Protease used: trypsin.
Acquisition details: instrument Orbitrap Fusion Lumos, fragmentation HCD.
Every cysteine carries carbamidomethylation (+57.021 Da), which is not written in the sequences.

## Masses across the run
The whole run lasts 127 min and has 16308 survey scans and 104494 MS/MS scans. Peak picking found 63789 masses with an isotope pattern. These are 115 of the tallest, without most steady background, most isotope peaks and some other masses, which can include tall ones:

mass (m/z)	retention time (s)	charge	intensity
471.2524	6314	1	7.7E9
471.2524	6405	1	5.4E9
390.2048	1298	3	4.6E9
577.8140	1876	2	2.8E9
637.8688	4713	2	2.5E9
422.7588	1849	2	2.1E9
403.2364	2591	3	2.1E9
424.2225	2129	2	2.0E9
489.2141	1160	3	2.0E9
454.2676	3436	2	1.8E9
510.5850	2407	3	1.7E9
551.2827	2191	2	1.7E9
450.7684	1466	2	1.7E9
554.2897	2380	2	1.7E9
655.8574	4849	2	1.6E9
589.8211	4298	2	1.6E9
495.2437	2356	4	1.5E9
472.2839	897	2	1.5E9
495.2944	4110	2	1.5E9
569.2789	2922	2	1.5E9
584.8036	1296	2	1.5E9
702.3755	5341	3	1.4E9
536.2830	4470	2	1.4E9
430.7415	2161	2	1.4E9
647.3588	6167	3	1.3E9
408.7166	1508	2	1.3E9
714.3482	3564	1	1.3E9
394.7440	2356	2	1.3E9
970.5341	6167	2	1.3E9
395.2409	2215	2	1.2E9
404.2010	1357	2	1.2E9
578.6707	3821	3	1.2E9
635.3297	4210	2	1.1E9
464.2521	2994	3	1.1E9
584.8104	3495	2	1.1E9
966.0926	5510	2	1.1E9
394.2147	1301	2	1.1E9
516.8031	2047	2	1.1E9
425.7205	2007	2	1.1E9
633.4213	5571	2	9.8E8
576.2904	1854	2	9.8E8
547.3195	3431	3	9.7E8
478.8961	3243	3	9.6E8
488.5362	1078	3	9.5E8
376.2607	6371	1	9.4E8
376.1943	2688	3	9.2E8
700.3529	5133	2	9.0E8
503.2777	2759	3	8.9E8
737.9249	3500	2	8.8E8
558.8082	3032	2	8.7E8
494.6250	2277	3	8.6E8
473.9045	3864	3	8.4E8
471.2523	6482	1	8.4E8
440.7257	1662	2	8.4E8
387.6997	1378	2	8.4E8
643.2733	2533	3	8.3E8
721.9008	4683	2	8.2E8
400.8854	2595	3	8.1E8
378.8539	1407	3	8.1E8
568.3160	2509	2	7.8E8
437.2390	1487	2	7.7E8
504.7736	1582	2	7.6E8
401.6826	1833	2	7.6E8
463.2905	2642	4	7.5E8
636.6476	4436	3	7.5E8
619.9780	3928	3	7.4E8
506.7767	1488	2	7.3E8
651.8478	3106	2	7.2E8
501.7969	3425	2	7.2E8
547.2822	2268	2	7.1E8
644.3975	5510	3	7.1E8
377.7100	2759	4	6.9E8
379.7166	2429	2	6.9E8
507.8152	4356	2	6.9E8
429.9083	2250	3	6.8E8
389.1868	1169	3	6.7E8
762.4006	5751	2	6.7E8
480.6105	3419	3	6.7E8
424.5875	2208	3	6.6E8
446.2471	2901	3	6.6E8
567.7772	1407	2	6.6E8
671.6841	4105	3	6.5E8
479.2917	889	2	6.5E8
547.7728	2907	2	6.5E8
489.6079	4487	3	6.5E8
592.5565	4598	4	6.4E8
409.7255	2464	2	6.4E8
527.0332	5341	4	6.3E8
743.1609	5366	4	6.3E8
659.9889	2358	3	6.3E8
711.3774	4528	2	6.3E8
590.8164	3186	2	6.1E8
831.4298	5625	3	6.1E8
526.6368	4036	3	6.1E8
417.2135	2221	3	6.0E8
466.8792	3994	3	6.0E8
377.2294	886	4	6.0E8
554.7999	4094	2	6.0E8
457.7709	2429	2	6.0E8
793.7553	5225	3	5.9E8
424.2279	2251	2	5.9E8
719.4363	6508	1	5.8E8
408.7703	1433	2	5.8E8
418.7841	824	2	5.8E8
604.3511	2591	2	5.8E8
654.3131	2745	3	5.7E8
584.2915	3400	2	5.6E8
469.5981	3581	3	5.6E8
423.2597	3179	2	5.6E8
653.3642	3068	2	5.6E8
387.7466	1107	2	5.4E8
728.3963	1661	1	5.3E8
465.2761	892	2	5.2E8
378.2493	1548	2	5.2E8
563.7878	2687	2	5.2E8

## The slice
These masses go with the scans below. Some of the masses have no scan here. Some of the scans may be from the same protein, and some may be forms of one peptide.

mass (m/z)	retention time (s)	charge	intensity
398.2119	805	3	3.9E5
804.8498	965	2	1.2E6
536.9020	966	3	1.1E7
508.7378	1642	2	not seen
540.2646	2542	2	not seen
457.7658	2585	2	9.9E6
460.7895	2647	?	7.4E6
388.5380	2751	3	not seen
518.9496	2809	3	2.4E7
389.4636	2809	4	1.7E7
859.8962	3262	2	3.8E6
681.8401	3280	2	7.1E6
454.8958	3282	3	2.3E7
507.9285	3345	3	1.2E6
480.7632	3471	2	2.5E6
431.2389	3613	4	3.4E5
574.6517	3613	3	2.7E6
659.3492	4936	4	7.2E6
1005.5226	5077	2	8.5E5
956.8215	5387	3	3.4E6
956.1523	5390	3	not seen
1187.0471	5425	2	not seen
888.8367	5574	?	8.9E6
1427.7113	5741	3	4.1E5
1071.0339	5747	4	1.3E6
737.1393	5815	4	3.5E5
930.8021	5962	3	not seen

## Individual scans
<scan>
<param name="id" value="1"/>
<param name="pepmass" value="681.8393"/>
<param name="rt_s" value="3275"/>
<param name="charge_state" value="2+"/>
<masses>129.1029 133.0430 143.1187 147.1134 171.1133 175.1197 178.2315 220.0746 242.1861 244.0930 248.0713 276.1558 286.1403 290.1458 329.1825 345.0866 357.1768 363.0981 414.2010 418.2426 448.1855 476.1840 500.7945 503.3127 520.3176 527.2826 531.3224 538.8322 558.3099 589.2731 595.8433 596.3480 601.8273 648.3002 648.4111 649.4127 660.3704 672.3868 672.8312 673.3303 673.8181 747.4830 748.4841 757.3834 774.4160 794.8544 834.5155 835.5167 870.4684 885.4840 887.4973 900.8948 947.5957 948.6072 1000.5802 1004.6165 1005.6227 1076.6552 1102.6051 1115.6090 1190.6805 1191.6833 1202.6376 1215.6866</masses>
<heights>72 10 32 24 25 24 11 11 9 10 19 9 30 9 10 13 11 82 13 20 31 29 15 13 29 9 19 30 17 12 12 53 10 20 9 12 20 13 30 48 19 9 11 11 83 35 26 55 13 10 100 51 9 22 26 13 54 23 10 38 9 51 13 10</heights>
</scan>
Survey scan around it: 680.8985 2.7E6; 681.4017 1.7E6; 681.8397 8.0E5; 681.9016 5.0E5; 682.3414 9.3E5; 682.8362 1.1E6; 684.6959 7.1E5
What each peak is: y1 +R (175.1197); y2 +D (290.1458); y3 +K (418.2426); y4 +I (531.3224); y5 +E (660.3704); y6 +N (774.4160); y7 +L (887.4973); y8 +I (1000.5802); y8^2+ (500.7945); y9 +D (1115.6090); y9^2+ (558.3099); y10 +S (1202.6376); y10^2+ (601.8273); b2 +CS (248.0713); b3 +D (363.0981); b4 +I (476.1840); b5 +L (589.2731); y6-NH3 (757.3834); y7-NH3 (870.4684); b3-H2O (345.0866); a1 (133.0430); a2 (220.0746); a4 (448.1855); precursor-H2O^2+ (672.8312); precursor-NH3^2+ (673.3303); int(IK) (242.1861); int(NE) (244.0930); int(LNE) (357.1768)
ID: CSDILNEIKDR, 99%

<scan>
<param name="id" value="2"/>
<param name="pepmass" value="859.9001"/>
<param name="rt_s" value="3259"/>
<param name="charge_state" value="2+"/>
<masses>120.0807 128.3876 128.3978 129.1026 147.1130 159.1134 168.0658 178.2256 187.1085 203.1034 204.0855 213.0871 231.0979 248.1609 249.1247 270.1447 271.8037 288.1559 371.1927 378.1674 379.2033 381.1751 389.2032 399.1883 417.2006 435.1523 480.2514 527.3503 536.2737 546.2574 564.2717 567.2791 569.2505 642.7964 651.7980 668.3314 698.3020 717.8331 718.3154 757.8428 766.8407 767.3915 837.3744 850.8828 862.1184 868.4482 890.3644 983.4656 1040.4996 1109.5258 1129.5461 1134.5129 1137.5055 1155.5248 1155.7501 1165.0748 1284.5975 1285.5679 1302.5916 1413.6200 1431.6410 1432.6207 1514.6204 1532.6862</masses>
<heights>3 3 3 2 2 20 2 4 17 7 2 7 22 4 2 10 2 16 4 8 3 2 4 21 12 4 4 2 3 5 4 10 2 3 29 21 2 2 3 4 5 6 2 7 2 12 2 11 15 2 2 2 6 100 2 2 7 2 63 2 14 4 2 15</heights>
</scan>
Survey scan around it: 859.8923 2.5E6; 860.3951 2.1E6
What each peak is: y1 +K (147.1130); y2 +T (248.1609); y3 +M (379.2033); y4 +T (480.2514); y5 +S (567.2791); y6 +T (668.3314); y7 +V (767.3915); y8 +T (868.4482); y9 +D (983.4656); y10 +G (1040.4996); y11 +N[+0.9840] (1155.5248); y12 +F (1302.5916); y12^2+ (651.7980); y13 +E (1431.6410); y14 +T (1532.6862); y14^2+ (766.8407); b2 +SV (187.1085); b3 +T (288.1559); b4 +E (417.2006); b5 +F (564.2717); y1-H2O (129.1026); y11-H2O (1137.5055); y12-H2O (1284.5975); y12-NH3 (1285.5679); y12-H2O^2+ (642.7964); y13-H2O (1413.6200); y14-H2O^2+ (757.8428); b3-H2O (270.1447); b4-H2O (399.1883); b5-H2O (546.2574); b7-H2O (718.3154); b11-H2O (1134.5129); a2 (159.1134); a4 (389.2032); a5 (536.2737); precursor-H2O^2+ (850.8828); int(TE-CO) (203.1034); int(TE-H2O) (213.0871); int(TE) (231.0979); int(TEF) (378.1674); int(FN[+0.9840]GD) (435.1523); imm F (120.0807)
ID: SVTEFN[+0.9840]GDTVTSTMTK, 99%

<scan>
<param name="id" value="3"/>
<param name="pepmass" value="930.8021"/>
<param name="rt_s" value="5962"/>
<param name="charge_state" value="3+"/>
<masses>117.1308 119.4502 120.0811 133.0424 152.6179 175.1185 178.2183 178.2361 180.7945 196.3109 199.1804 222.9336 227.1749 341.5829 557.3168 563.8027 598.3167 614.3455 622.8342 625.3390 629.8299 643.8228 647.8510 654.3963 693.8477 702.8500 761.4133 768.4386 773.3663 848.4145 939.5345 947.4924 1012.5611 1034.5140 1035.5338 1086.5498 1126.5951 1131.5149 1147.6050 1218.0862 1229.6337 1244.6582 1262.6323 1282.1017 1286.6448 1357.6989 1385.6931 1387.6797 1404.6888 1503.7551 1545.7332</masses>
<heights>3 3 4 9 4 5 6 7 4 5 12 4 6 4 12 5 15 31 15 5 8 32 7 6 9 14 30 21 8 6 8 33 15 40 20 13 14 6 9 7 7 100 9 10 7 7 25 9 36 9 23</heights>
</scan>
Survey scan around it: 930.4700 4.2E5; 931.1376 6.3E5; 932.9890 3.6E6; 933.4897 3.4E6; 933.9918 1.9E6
What each peak is: y1 +R (175.1185); y4 +PWV (557.3168); y5 +G (614.3455); y6 +F (761.4133); y7 +W (947.4924); y8 +S (1034.5140); y9 +L (1147.6050); y10 +P (1244.6582); y10^2+ (622.8342); y11 +C (1404.6888); y11^2+ (702.8500); y12 +V (1503.7551); y21^2+ (1282.1017); b2 +LL (227.1749); b6 (654.3963); b7 +N (768.4386); b9 +PF (1012.5611); b10 +N (1126.5951); b10^2+ (563.8027); b11 +C (1286.6448); b11^2+ (643.8228); b12 +V (1385.6931); b13 +C (1545.7332); b13^2+ (773.3663); y11-NH3 (1387.6797); y11-H2O^2+ (693.8477); a2 (199.1804); a12 (1357.6989); imm F (120.0811); imm C(cam) (133.0424)
ID: LLEAARNPFNCVCPLSWFGPWVR as its M+1 isotope, 99%

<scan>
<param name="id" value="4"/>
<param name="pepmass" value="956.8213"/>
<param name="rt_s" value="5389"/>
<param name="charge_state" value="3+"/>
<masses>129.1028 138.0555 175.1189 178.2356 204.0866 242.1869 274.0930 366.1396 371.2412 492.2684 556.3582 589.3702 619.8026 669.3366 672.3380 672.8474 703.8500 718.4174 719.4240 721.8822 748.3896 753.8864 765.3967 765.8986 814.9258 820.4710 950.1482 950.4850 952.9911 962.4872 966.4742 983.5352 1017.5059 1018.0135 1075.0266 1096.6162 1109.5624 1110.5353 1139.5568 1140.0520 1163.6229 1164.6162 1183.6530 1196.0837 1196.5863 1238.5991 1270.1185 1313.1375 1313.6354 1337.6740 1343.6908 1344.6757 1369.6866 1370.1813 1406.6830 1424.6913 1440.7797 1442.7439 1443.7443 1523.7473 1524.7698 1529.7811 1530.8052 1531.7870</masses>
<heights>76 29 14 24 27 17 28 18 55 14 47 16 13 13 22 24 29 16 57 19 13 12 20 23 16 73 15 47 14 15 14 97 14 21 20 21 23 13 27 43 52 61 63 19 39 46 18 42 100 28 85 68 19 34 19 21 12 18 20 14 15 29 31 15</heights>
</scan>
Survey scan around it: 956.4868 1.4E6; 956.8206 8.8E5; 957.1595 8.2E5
What each peak is: y1 +R (175.1189); y3 +PV (371.2412); y5 +GK (556.3582); y6 +Y (719.4240); y7 +T (820.4710); y8 +Y (983.5352); y8^2+ (492.2684); y9 +L (1096.6162); y10 +S (1183.6530); y11 +C (1343.6908); y11^2+ (672.3380); y12 +V (1442.7439); y12^2+ (721.8822); y13 +S (1529.7811); y13^2+ (765.3967); y14^2+ +V (814.9258); y16^2+ +FE (952.9911); y17^2+ +E (1017.5059); y18^2+ +D (1075.0266); y19^2+ +E (1139.5568); y20^2+ +L (1196.0837); y22^2+ +SF (1313.1375); y23^2+ +I (1369.6866); b2 +KI (242.1869); b5 +SFL (589.3702); b6 +E (718.4174); b8 +DE (962.4872); b9 +F (1109.5624); b10 +E (1238.5991); b10^2+ (619.8026); b11 +V (1337.6740); b11^2+ (669.3366); b12 +S (1424.6913); b13 +V (1523.7473); b12-H2O (1406.6830); b12-H2O^2+ (703.8500); b13-NH3^2+ (753.8864); precursor-H2O^3+ (950.1482); precursor-NH3^3+ (950.4850); y13^2+ 13C (765.8986); y17^2+ 13C (1018.0135); y19^2+ 13C (1140.0520); y20^2+ 13C (1196.5863); y22^2+ 13C (1313.6354); y23^2+ 13C (1370.1813); y12 13C (1443.7443)
ID: KISFLEDEFEVSVCSLYTYGKPVR as its M+2 isotope, 99%

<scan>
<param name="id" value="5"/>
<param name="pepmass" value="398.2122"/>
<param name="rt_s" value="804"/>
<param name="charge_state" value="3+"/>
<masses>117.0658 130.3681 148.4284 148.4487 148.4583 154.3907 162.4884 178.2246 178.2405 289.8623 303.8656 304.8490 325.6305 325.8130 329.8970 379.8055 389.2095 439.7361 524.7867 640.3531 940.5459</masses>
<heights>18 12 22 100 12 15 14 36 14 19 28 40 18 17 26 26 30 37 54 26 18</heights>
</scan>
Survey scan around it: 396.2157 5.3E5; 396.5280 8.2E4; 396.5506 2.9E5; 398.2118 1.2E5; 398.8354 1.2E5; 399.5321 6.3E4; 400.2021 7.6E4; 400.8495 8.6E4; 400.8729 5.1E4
What each peak is: y5 (640.3531); y6^2+ +H (389.2095); y7^2+ +T (439.7361); y9^2+ +GL (524.7867); a2 (117.0658)
ID: GSGLTHEAHRK, 90%

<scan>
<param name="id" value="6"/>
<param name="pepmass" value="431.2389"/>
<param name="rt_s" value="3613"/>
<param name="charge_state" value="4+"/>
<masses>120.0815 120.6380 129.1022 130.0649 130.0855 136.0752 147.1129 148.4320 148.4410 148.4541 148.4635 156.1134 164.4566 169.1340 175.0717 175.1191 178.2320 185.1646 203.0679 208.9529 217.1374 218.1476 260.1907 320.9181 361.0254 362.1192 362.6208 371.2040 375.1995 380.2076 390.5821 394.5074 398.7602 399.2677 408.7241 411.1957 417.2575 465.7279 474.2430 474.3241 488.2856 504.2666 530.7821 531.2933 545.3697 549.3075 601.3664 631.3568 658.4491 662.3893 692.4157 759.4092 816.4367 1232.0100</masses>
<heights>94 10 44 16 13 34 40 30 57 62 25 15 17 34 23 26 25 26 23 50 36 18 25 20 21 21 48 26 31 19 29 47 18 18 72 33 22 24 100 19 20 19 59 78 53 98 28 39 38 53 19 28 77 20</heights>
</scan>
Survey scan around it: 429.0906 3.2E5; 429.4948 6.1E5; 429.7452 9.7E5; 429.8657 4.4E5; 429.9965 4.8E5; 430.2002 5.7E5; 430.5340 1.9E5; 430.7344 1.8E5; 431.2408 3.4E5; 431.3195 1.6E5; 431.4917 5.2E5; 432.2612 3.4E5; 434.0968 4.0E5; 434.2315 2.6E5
What each peak is: y1 +R (175.1191); y3 +KN (417.2575); y5 +VD (631.3568); y6 +Q (759.4092); y6^2+ (380.2076); y7 +G (816.4367); y7^2+ (408.7241); y8^2+ +M (474.2430); y9^2+ +L (530.7821); b5 (549.3075); b6 +L (662.3893); y6-H2O^2+ (371.2040); y8-NH3^2+ (465.7279); b5-H2O (531.2933); imm Y (136.0752)
ID: KGISYLLMGQVDKNR, 90%
Another precursor seems to contribute: NLHTLILINNK [z=3] - y1 (147.1129); y3 (375.1995); y4 (488.2856); y5 (601.3664); b6 (692.4157)

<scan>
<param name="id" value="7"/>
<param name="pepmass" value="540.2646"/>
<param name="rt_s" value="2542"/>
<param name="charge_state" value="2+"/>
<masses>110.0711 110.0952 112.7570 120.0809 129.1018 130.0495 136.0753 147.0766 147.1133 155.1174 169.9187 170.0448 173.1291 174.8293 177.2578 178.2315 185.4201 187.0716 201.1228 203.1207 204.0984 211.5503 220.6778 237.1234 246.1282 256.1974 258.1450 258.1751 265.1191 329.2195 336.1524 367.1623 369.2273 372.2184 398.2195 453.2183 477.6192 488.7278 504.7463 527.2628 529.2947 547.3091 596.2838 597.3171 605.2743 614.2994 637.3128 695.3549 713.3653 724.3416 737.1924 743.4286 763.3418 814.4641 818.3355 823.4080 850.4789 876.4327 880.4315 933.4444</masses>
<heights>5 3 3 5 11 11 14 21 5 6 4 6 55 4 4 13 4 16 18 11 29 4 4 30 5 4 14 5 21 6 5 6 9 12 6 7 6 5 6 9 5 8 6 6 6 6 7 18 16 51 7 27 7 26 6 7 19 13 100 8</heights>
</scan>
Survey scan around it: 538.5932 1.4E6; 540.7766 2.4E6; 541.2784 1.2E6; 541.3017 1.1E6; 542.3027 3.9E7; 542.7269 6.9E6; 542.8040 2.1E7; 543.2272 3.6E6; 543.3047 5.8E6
What each peak is: y1 +Q (147.0766); y2 +G (204.0984); y3 +Y (367.1623); b3 +IFH (398.2195); b4 +E (527.2628); b5 +S (614.2994); b6 +V (713.3653); b7 +Y (876.4327); b8 +G (933.4444); y1-NH3 (130.0495); y2-NH3 (187.0716); b5-H2O (596.2838); b6-H2O (695.3549); imm H (110.0711); imm F (120.0809); imm Y (136.0753)
ID: IFHESVYGQ, 99%

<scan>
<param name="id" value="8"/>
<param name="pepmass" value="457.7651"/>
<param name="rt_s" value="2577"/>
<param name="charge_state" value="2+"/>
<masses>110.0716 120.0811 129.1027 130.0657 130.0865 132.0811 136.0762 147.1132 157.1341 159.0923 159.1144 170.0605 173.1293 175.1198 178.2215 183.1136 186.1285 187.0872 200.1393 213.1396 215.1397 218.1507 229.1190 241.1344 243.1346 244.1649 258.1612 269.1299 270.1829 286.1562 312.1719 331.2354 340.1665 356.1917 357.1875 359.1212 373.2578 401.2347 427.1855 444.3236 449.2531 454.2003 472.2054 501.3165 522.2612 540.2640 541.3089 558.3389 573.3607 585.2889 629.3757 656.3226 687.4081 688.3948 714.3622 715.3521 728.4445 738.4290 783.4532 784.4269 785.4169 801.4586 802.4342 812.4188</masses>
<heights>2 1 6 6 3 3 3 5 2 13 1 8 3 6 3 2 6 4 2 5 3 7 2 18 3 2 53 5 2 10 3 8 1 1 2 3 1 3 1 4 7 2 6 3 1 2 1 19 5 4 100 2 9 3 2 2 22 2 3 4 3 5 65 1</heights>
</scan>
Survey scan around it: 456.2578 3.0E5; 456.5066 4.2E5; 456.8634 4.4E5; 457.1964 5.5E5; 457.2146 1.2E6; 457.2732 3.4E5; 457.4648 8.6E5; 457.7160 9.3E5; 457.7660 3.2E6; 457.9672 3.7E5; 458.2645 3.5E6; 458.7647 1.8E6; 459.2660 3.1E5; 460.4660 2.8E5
What each peak is: y1 +R (175.1198); y3 +VV (373.2578); y5 +GA (501.3165); y6 +G (558.3389); y7 +A (629.3757); y8 +V (728.4445); b2 +WV (286.1562); y6-NH3 (541.3089); a2 (258.1612); precursor-NH3^2+ (449.2531); int(AVV) (270.1829); imm W (159.0923)
ID: WVAGGAVVR, 99%

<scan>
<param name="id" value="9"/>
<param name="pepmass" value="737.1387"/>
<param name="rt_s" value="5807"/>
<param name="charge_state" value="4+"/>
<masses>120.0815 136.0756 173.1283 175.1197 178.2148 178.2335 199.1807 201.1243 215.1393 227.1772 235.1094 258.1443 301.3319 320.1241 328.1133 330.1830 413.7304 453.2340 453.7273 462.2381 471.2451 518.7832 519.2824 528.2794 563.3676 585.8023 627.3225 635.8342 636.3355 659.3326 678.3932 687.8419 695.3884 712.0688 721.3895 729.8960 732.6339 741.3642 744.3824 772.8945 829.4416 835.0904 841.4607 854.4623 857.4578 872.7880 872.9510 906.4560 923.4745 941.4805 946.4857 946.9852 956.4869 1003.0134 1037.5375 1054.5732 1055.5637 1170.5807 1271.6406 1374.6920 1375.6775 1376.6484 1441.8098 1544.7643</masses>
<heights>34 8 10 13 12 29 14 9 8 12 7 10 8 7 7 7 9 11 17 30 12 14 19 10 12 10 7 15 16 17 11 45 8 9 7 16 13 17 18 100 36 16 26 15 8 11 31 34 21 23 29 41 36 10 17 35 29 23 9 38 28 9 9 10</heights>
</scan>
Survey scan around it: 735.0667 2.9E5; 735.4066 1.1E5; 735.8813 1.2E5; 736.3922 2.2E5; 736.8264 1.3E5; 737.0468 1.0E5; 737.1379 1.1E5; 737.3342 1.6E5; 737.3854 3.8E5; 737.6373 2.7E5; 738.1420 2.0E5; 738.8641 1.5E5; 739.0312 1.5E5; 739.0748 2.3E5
What each peak is: y1 +R (175.1197); y4 +FLK (563.3676); y5 +D (678.3932); y6 +Y (841.4607); y7 +D (956.4869); y8 +V (1055.5637); y8^2+ (528.2794); y9 +D (1170.5807); y9^2+ (585.8023); y10^2+ +F (659.3326); y11 +G (1374.6920); y11^2+ (687.8419); y12^2+ +I (744.3824); y13 +G (1544.7643); y13^2+ (772.8945); y14^2+ +L (829.4416); y15^2+ +S (872.9510); y16^2+ +F (946.4857); y17^2+ +L (1003.0134); b5 (627.3225); b6 +N (741.3642); b7 +I (854.4623); b8 +S (941.4805); b8^2+ (471.2451); b9 +L (1054.5732); b13^2+ (729.8960); b8-H2O (923.4745); b8-H2O^2+ (462.2381); b9-NH3 (1037.5375); b9-H2O^2+ (518.7832); b9-NH3^2+ (519.2824); b11-NH3 (1271.6406); b11-H2O^2+ (635.8342); b13-NH3^2+ (721.3895); precursor-H2O^4+ (732.6339); int(IS-CO) (173.1283); int(IS) (201.1243); int(FS) (235.1094); int(SLG) (258.1443); int(GFD) (320.1241); imm F (120.0815); imm Y (136.0756); b11-H2O^2+ 13C (636.3355); y16^2+ 13C (946.9852)
ID: QNIRDNISLFSLGIGFDVDYDFLKR, 99%

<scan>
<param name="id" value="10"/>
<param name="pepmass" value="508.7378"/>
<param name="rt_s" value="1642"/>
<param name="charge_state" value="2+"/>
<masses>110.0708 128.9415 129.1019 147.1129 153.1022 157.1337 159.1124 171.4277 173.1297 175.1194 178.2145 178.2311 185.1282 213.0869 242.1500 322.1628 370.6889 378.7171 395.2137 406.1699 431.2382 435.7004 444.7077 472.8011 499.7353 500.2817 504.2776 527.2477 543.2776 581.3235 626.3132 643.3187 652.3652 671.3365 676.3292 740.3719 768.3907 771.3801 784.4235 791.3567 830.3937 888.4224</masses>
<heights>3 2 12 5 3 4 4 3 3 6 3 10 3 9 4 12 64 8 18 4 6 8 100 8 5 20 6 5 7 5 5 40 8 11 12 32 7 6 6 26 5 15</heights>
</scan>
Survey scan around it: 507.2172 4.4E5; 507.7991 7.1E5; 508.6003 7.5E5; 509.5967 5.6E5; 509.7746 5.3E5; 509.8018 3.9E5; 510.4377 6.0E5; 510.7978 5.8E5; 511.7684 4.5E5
What each peak is: y1 +R (175.1194); y4 +DLT (504.2776); y6 +GD (676.3292); y7 +D (791.3567); y8^2+ +P (444.7077); y8-H2O^2+ (435.7004); precursor-H2O^2+ (499.7353)
ID: GAPDGDDLTR, 99%

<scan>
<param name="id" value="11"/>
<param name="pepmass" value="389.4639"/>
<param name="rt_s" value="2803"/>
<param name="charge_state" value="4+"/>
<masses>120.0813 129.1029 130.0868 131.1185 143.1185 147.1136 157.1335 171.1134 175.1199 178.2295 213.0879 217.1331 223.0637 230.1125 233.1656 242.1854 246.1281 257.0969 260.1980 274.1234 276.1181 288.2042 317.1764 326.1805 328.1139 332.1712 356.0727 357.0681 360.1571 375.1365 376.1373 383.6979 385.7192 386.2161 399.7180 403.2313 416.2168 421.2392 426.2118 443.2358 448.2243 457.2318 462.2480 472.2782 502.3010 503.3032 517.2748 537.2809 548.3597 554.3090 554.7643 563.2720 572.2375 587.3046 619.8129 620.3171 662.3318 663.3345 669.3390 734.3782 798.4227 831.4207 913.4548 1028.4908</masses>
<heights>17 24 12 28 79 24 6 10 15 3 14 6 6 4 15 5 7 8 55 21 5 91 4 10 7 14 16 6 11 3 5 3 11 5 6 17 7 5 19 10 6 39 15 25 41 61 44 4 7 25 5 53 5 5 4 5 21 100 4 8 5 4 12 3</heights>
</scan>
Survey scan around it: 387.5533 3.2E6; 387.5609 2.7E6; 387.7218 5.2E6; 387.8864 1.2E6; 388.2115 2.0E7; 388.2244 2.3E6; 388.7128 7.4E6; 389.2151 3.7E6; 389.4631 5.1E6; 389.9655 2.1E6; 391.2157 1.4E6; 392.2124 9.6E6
What each peak is: y1 +K (147.1136); y2 +L (260.1980); y4 +PD (472.2782); y5 +D (587.3046); y6 +F (734.3782); y7 +P (831.4207); y7^2+ (416.2168); y12^3+ (462.2480); b2 +GL (171.1134); y1-H2O (129.1029); y1-NH3 (130.0868); y2-H2O (242.1854); a2 (143.1185); int(DPD) (328.1139); int(PFD) (360.1571); int(PRGD) (426.2118); int(PRGDK) (554.3090); int(PFDPD) (572.2375); imm F (120.0813)
ID: GLPRGDKPFDPDLK, 99%

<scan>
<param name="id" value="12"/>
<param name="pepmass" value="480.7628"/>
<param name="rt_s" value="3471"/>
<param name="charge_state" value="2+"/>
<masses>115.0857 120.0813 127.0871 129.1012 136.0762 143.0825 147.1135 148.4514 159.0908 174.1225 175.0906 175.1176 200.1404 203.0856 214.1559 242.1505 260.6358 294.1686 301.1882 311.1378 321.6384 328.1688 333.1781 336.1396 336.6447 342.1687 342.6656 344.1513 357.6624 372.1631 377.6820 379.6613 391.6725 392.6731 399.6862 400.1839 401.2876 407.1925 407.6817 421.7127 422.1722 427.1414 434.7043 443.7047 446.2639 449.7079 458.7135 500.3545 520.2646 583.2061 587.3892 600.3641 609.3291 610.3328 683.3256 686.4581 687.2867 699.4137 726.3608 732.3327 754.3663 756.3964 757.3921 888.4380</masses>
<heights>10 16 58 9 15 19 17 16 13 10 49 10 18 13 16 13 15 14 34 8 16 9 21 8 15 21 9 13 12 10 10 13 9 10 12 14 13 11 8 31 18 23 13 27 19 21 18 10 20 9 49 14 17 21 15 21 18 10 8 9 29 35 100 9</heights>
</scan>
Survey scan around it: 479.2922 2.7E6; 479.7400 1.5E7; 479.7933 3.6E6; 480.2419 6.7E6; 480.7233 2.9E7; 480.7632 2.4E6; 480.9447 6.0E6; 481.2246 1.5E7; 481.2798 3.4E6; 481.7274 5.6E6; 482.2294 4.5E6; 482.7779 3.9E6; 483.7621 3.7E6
What each peak is: y1 +K (147.1135); y3 +PG (301.1882); y6 +SLV (600.3641); b7 (757.3921); y1-H2O (129.1012); imm W (159.0908)
ID: SSWSLVPGK, 60%
Another precursor seems to contribute: RHPEYAVSVLLR [z=3] - y1 (175.1176); b2 (294.1686); y3 (401.2876); y4 (500.3545); b4 (520.2646); y5 (587.3892); b5 (683.3256); y6 (686.4581); b6 (754.3663)

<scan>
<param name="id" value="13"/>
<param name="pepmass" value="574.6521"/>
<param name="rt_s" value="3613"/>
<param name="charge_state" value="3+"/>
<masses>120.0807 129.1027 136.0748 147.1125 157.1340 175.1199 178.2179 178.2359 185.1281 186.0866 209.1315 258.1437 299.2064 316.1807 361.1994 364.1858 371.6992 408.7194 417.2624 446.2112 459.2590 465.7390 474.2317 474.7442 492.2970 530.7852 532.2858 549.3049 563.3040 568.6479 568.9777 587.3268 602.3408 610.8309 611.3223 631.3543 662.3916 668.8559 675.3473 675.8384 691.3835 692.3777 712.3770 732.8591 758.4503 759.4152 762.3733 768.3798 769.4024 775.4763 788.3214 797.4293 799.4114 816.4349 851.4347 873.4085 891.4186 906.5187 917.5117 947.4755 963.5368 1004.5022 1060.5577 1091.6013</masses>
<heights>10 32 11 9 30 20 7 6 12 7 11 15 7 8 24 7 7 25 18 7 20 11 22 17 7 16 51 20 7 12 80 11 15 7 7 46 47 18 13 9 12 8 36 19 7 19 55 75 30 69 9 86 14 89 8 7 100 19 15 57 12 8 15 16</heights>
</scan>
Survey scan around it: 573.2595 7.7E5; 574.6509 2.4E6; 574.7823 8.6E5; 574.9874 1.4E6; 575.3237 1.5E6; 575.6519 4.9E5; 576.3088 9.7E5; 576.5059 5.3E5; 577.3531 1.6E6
The same neutral mass as scan 6, at another charge and at about the same time. Recurring here: scan 6's b6, y1, y3, y5, y6, y7, y7^2+ and y9^2+.
What each peak is: y1 +R (175.1199); y3 +KN (417.2624); y3^2+ (209.1315); y4 +D (532.2858); y5 +V (631.3543); y5^2+ (316.1807); y6 +Q (759.4152); y7 +G (816.4349); y7^2+ (408.7194); y8 +M (947.4755); y9 +L (1060.5577); y9^2+ (530.7852); y10^2+ +L (587.3268); y11^2+ +Y (668.8559); y12^2+ +S (712.3770); y14^2+ +GI (797.4293); b3 +KGI (299.2064); b5 +SY (549.3049); b6 +L (662.3916); b7 +L (775.4763); b8 +M (906.5187); b9 +G (963.5368); b10 +Q (1091.6013); y6-NH3^2+ (371.6992); y7-NH3 (799.4114); b7-NH3 (758.4503); precursor-H2O^3+ (568.6479); precursor-NH3^3+ (568.9777); int(GQ) (186.0866); int(GIS) (258.1437); int(ISY) (364.1858); imm Y (136.0748)
ID: KGISYLLMGQVDKNR, 99%

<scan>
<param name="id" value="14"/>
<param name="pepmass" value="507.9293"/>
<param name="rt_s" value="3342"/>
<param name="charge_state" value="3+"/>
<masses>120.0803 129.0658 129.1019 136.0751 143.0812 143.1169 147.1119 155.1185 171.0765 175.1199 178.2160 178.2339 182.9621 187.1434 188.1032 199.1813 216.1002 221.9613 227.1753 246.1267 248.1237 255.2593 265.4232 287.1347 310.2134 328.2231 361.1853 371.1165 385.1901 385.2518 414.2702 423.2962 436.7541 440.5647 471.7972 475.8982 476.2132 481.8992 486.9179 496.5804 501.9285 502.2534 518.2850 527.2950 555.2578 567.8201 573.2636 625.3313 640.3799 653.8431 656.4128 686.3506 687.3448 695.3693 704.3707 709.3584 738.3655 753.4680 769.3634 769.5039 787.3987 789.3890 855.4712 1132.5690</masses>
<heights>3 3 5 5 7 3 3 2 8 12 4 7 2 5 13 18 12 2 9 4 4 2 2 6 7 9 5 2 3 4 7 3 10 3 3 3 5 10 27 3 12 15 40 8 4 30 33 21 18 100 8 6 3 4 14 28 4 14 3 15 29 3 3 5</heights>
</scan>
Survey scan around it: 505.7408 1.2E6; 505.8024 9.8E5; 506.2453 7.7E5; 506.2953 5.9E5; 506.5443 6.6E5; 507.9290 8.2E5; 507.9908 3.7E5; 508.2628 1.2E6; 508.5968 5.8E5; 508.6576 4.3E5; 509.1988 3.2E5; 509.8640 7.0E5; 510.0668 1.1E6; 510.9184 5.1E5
What each peak is: y1 +R (175.1199); y7^2+ (436.7541); y8^2+ +Y (518.2850); y9^2+ +V (567.8201); y10^2+ +D (625.3313); y11^2+ +G (653.8431); y12^2+ +T (704.3707); b2 +NT (216.1002); y7-NH3 (855.4712); y12-H2O^2+ (695.3693); b4-NH3 (371.1165); a2 (188.1032); precursor-H2O^3+ (501.9285); precursor-NH3^3+ (502.2534); imm Y (136.0751)
ID: NTGDVYALERLDR, 99%

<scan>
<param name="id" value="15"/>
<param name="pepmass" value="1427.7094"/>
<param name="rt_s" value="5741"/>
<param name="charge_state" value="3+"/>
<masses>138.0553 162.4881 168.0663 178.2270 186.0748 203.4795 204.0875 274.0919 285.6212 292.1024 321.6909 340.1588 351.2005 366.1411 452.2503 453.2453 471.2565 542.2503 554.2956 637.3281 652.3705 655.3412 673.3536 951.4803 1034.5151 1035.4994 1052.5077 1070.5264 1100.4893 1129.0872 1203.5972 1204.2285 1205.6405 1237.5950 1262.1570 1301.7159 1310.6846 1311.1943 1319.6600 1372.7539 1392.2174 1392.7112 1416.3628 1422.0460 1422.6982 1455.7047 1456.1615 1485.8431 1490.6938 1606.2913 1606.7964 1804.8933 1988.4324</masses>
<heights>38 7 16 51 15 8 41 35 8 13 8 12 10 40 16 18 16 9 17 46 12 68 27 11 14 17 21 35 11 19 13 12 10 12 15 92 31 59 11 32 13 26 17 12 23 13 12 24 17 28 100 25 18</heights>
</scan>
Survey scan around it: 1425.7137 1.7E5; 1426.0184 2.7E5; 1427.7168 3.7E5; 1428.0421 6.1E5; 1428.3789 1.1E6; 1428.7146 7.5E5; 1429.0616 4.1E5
What each peak is: y3 +FGK (351.2005); y4 +T (452.2503); y6 +SL (652.3705); y10^2+ (554.2956); y12 +PP (1301.7159); y13 +A (1372.7539); y14 +I (1485.8431); y23^2+ (1262.1570); y24^2+ +P (1310.6846); y25^2+ +Y (1392.2174); y29^2+ (1606.2913); y32^2+ +PNW (1804.8933); b5 (471.2565); b7 +TT (673.3536); b10 +PNW (1070.5264); b27^2+ (1490.6938); b4-H2O (340.1588); b5-H2O (453.2453); b7-H2O (655.3412); b10-H2O (1052.5077); precursor-NH3^3+ (1422.0460); y24^2+ 13C (1311.1943); y25^2+ 13C (1392.7112); y29^2+ 13C (1606.7964)
ID: AQGTLTTPNWPESDYPPGISCSWHIIAPPDQVISLTFGK, 90%

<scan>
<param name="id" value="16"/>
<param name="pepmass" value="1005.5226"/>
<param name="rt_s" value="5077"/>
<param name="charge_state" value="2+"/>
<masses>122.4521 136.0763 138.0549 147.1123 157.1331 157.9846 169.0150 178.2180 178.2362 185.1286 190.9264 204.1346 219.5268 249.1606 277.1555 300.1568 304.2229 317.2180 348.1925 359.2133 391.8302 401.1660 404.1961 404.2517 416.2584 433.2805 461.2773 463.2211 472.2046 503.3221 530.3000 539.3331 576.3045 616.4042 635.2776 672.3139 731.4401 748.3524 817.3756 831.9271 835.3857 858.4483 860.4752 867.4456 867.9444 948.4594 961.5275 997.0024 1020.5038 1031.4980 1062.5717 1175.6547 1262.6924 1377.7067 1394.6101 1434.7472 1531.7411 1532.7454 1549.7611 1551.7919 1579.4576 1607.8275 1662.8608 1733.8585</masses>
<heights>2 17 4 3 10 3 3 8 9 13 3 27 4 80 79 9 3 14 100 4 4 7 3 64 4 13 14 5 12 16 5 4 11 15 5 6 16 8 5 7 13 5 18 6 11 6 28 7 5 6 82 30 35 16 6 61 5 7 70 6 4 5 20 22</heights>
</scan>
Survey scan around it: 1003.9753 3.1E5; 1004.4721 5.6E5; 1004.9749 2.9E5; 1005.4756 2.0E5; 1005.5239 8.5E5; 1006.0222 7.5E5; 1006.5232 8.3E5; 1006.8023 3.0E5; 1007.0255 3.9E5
What each peak is: y1 +K (147.1123); y2 +G (204.1346); y3 +L (317.2180); y4 +S (404.2517); y5 +V (503.3221); y6 +L (616.4042); y8 +ED (860.4752); y9 +T (961.5275); y10 +T (1062.5717); y11 +L (1175.6547); y12 +S (1262.6924); y13 +D (1377.7067); y14 +G (1434.7472); y15 +D (1549.7611); y16 +L (1662.8608); y16^2+ (831.9271); y17^2+ +A (867.4456); b2 +YI (277.1555); b3 +A (348.1925); b4 +L (461.2773); b5 +D (576.3045); b7 +GD (748.3524); b8 +S (835.3857); y15-H2O (1531.7411); y15-NH3 (1532.7454); y17-H2O^2+ (858.4483); b8-H2O (817.3756); b10-H2O (1031.4980); a2 (249.1606); a4 (433.2805); precursor-NH3^2+ (997.0024); int(IA-CO) (157.1331); int(IA) (185.1286); int(ALD) (300.1568); int(LDGD) (401.1660); imm Y (136.0763); y17^2+ 13C (867.9444)
ID: YIALDGDSLTTEDLVSLGK, 99%

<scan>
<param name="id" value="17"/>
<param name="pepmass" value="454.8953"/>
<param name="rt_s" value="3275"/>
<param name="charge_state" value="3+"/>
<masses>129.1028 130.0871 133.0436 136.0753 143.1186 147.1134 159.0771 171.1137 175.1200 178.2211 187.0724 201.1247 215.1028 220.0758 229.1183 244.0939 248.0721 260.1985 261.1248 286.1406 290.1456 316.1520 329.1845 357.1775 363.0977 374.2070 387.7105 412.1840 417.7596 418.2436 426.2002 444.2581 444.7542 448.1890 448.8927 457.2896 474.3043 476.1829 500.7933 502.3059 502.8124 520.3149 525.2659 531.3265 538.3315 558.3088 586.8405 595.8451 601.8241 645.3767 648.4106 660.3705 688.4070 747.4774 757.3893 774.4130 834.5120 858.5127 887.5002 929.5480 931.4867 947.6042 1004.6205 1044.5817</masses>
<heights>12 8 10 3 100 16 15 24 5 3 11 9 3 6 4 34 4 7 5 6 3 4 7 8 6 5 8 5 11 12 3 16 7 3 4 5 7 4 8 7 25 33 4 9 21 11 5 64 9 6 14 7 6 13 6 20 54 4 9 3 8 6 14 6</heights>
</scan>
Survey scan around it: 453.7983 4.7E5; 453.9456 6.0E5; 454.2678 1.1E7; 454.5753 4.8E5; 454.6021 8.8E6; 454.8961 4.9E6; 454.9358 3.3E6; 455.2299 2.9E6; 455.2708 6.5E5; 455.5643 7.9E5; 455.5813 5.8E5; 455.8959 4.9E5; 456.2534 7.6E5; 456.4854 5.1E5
Same neutral mass as scan 1, at another charge and at about the same time. Recurring here: scan 1's y3, y4, y5, y6, y7, y8^2+, y9^2+ and y10^2+.
What each peak is: y1 +R (175.1200); y2 +D (290.1456); y3 +K (418.2436); y4 +I (531.3265); y5 +E (660.3705); y6 +N (774.4130); y6^2+ (387.7105); y7 +L (887.5002); y7^2+ (444.2581); y8^2+ +I (500.7933); y9^2+ +D (558.3088); y10^2+ +S (601.8241); b2 +CS (248.0721); b3 +D (363.0977); b4 +I (476.1829); y6-NH3 (757.3893); a1 (133.0436); a2 (220.0758); a4 (448.1890); precursor-H2O^3+ (448.8927); int(SDI) (316.1520); int(LNE) (357.1775)
ID: CSDILNEIKDR, 99%

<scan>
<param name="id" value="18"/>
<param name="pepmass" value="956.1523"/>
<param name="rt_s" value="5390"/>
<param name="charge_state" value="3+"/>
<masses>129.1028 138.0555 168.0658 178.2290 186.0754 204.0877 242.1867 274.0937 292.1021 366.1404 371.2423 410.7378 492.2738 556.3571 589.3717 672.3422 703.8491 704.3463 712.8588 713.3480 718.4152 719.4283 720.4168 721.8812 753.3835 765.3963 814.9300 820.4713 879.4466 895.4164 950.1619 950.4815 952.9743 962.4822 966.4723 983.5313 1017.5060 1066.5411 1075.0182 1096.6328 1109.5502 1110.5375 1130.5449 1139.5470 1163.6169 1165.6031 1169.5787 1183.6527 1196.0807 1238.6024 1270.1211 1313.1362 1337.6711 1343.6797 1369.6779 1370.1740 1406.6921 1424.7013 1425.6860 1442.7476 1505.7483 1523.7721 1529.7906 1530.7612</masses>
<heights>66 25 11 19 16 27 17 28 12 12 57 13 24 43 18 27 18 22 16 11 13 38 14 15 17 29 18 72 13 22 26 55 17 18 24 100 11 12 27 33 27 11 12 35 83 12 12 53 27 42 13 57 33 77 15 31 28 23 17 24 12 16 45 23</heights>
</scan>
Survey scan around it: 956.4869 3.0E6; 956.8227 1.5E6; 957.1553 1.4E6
What each peak is: y3 +PVR (371.2423); y5 +GK (556.3571); y6 +Y (719.4283); y7 +T (820.4713); y7^2+ (410.7378); y8 +Y (983.5313); y8^2+ (492.2738); y9 +L (1096.6328); y10 +S (1183.6527); y11 +C (1343.6797); y11^2+ (672.3422); y12 +V (1442.7476); y12^2+ (721.8812); y13 +S (1529.7906); y13^2+ (765.3963); y14^2+ +V (814.9300); y15^2+ +E (879.4466); y16^2+ +F (952.9743); y17^2+ +E (1017.5060); y18^2+ +D (1075.0182); y19^2+ +E (1139.5470); y20^2+ +L (1196.0807); y22^2+ +SF (1313.1362); y23^2+ +I (1369.6779); b2 +KI (242.1867); b5 +SFL (589.3717); b6 +E (718.4152); b8 +DE (962.4822); b9 +F (1109.5502); b10 +E (1238.6024); b11 +V (1337.6711); b12 +S (1424.7013); b12^2+ (712.8588); b13 +V (1523.7721); y19-H2O^2+ (1130.5449); b12-H2O (1406.6921); b12-H2O^2+ (703.8491); b12-NH3^2+ (704.3463); b13-H2O (1505.7483); b13-H2O^2+ (753.3835); precursor-H2O^3+ (950.1619); precursor-NH3^3+ (950.4815); y23^2+ 13C (1370.1740)
ID: KISFLEDEFEVSVCSLYTYGKPVR, 99%

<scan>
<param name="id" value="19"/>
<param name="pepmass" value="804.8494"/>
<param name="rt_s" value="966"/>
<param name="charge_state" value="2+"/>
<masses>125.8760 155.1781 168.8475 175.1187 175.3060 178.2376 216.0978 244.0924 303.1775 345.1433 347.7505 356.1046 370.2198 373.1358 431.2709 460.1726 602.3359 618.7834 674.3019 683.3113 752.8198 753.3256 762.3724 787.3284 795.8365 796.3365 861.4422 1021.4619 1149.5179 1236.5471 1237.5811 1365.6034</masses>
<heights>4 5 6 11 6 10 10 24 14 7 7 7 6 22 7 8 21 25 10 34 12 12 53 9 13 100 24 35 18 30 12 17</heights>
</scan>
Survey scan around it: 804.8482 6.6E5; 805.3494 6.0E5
What each peak is: y1 +R (175.1187); y2 +Q (303.1775); y3 +K (431.2709); y5 +GN (602.3359); y6 +C (762.3724); y7 +V (861.4422); y8 +C (1021.4619); y9 +Q (1149.5179); y10 +S (1236.5471); y10^2+ (618.7834); y11 +E (1365.6034); y11^2+ (683.3113); b2 +NE (244.0924); b3 +E (373.1358); b4 +S (460.1726); y11-H2O^2+ (674.3019); b3-NH3 (356.1046); a2 (216.0978); a3 (345.1433); precursor-H2O^2+ (795.8365); precursor-NH3^2+ (796.3365)
ID: NEESQCVCGNKQR, 99%

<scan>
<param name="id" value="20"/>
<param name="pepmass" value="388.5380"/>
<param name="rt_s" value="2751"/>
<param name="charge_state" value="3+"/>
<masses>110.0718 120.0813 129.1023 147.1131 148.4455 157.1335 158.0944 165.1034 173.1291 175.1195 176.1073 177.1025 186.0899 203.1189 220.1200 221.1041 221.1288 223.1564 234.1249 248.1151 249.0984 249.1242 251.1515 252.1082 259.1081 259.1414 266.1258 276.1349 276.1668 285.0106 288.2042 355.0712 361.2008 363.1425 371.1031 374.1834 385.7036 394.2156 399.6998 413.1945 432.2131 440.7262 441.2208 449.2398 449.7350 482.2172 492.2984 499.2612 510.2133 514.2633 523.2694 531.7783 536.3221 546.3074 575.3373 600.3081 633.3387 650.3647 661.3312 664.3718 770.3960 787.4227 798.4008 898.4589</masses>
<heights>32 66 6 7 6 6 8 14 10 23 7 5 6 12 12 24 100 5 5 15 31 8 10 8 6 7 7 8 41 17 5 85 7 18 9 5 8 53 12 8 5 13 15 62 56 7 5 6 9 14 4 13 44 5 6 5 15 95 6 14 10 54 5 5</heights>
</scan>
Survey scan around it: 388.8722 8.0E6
What each peak is: y1 +R (175.1195); y2 +T (276.1668); y4 +FL (536.3221); y5 +N (650.3647); y6 +H (787.4227); y6^2+ (394.2156); y8^2+ +FQ (531.7783); b2 +TF (249.1242); y1-NH3 (158.0944); y2-NH3 (259.1414); y5-NH3 (633.3387); y6-NH3 (770.3960); y6-NH3^2+ (385.7036); y7-NH3 (898.4589); y7-H2O^2+ (449.2398); y7-NH3^2+ (449.7350); y8-NH3^2+ (523.2694); a2 (221.1288); int(HN) (252.1082); int(QH) (266.1258); int(FQ) (276.1349); int(FQH) (413.1945); imm H (110.0718); imm F (120.0813)
ID: TFQHNFLTR, 99%

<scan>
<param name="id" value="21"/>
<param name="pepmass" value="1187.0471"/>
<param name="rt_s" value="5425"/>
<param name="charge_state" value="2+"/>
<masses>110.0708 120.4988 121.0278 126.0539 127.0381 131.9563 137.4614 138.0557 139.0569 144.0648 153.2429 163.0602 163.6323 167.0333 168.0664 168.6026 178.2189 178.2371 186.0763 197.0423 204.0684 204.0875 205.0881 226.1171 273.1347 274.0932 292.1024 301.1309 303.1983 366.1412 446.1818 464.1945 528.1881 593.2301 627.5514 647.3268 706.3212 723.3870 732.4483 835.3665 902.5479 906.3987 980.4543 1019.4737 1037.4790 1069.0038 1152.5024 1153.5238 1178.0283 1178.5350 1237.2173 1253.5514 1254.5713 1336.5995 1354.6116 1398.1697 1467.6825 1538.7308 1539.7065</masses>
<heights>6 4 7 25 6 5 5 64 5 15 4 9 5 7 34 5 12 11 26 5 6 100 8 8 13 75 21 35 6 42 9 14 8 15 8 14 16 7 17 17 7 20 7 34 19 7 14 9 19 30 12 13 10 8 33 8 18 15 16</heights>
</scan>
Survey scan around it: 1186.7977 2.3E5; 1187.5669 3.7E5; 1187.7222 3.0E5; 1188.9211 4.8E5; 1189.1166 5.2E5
What each peak is: y6 (647.3268); y9 +FQD (1037.4790); y10 +D (1152.5024); y11 +T (1253.5514); y12 +T (1354.6116); y13 +L (1467.6825); y14 +A (1538.7308); b2 +HY (301.1309); b3 +Y (464.1945); b4 +E (593.2301); b5 +L (706.3212); b6 +E (835.3665); b7 +A (906.3987); b8 +L (1019.4737); b11 +TTD (1336.5995); b3-H2O (446.1818); a2 (273.1347); precursor-H2O^2+ (1178.0283); precursor-NH3^2+ (1178.5350); imm H (110.0708)
ID: HYYELEALTTDFQDWAGASR, 99%

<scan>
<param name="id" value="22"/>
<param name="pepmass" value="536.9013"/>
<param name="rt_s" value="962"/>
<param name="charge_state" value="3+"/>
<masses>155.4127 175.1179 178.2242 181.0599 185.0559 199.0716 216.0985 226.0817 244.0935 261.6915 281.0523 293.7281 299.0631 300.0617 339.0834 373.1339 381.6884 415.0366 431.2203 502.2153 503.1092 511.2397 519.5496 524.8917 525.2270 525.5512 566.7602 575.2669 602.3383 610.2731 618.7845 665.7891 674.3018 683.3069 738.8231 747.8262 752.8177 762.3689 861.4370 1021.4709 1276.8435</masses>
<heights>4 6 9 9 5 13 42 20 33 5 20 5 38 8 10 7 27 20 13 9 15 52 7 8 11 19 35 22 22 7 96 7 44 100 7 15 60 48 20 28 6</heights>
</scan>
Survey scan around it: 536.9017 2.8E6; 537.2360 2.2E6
The same neutral mass as scan 19, at another charge and at about the same time. Shared peaks include scan 19's b3, y1, y5, y6, y7, y8, y10^2+ and y11^2+.
What each peak is: y1 +R (175.1179); y5 (602.3383); y6 +C (762.3689); y6^2+ (381.6884); y7 +V (861.4370); y7^2+ (431.2203); y8 +C (1021.4709); y8^2+ (511.2397); y9^2+ +Q (575.2669); y10^2+ +S (618.7845); y11^2+ +E (683.3069); y12^2+ +E (747.8262); b2 +NE (244.0935); b3 +E (373.1339); y10-NH3^2+ (610.2731); y11-H2O^2+ (674.3018); y12-H2O^2+ (738.8231); b2-H2O (226.0817); a2 (216.0985)
ID: NEESQCVCGNKQR, 99%

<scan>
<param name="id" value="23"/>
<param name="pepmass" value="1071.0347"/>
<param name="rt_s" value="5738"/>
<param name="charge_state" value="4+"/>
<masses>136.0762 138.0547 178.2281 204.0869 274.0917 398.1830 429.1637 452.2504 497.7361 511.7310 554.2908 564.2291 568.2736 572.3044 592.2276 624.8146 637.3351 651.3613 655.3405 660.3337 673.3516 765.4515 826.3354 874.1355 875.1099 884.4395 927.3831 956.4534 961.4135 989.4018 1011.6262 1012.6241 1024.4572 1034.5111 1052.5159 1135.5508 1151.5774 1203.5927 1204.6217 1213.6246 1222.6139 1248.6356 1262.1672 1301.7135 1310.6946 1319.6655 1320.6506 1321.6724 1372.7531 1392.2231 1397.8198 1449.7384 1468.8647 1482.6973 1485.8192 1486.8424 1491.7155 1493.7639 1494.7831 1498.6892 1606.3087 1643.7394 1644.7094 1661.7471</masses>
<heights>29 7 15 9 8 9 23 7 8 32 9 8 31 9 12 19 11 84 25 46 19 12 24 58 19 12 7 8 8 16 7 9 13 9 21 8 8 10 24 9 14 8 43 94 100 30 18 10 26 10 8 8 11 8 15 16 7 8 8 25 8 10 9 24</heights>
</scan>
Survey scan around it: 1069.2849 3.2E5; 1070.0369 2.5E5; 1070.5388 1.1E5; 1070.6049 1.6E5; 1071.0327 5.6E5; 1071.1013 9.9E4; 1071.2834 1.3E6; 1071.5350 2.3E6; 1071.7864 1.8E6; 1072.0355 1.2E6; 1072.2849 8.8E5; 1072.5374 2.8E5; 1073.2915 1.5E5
Same neutral mass as scan 15, in a different charge state and at about the same time. The peaks in common include scan 15's y4, y12, y13, y14, y23^2+, y24^2+, y25^2+ and y29^2+.
What each peak is: y4 (452.2504); y7 +ISL (765.4515); y12 (1301.7135); y12^2+ (651.3613); y13 +A (1372.7531); y14 +I (1485.8192); y22^2+ (1213.6246); y23^2+ +P (1262.1672); y24^2+ +P (1310.6946); y24^3+ (874.1355); y25^2+ +Y (1392.2231); y26^2+ +D (1449.7384); y29^2+ +PES (1606.3087); y32^3+ +PNW (1203.5927); b6 (572.3044); b7 +T (673.3516); b9 +PN (884.4395); b14 (1498.6892); b15 +Y (1661.7471); y22-H2O^2+ (1204.6217); b6-H2O (554.2908); b7-H2O (655.3405); b10-H2O (1052.5159); b15-H2O (1643.7394); b15-NH3 (1644.7094); int(PNW) (398.1830); int(PESD) (429.1637); int(PESDY) (592.2276); imm Y (136.0762)
ID: AQGTLTTPNWPESDYPPGISCSWHIIAPPDQVISLTFGK, 90%

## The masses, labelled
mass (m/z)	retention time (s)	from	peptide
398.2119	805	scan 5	GSGLTHEAHRK
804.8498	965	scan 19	NEESQCVCGNKQR
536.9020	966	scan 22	NEESQCVCGNKQR
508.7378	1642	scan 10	GAPDGDDLTR
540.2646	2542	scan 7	IFHESVYGQ
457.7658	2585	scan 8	WVAGGAVVR
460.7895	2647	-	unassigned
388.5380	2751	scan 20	TFQHNFLTR
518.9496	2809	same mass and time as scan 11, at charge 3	GLPRGDKPFDPDLK
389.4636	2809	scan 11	GLPRGDKPFDPDLK
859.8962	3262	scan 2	SVTEFN[+0.9840]GDTVTSTMTK
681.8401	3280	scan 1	CSDILNEIKDR
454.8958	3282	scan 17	CSDILNEIKDR
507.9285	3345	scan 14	NTGDVYALERLDR
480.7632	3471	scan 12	SSWSLVPGK (uncertain)
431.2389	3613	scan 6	KGISYLLMGQVDKNR
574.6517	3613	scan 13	KGISYLLMGQVDKNR
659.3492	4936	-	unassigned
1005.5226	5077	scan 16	YIALDGDSLTTEDLVSLGK
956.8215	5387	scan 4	KISFLEDEFEVSVCSLYTYGKPVR as its M+2 isotope
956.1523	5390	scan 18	KISFLEDEFEVSVCSLYTYGKPVR
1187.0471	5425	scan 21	HYYELEALTTDFQDWAGASR
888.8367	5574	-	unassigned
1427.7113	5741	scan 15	AQGTLTTPNWPESDYPPGISCSWHIIAPPDQVISLTFGK
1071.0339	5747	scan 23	AQGTLTTPNWPESDYPPGISCSWHIIAPPDQVISLTFGK
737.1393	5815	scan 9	QNIRDNISLFSLGIGFDVDYDFLKR
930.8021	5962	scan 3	LLEAARNPFNCVCPLSWFGPWVR as its M+1 isotope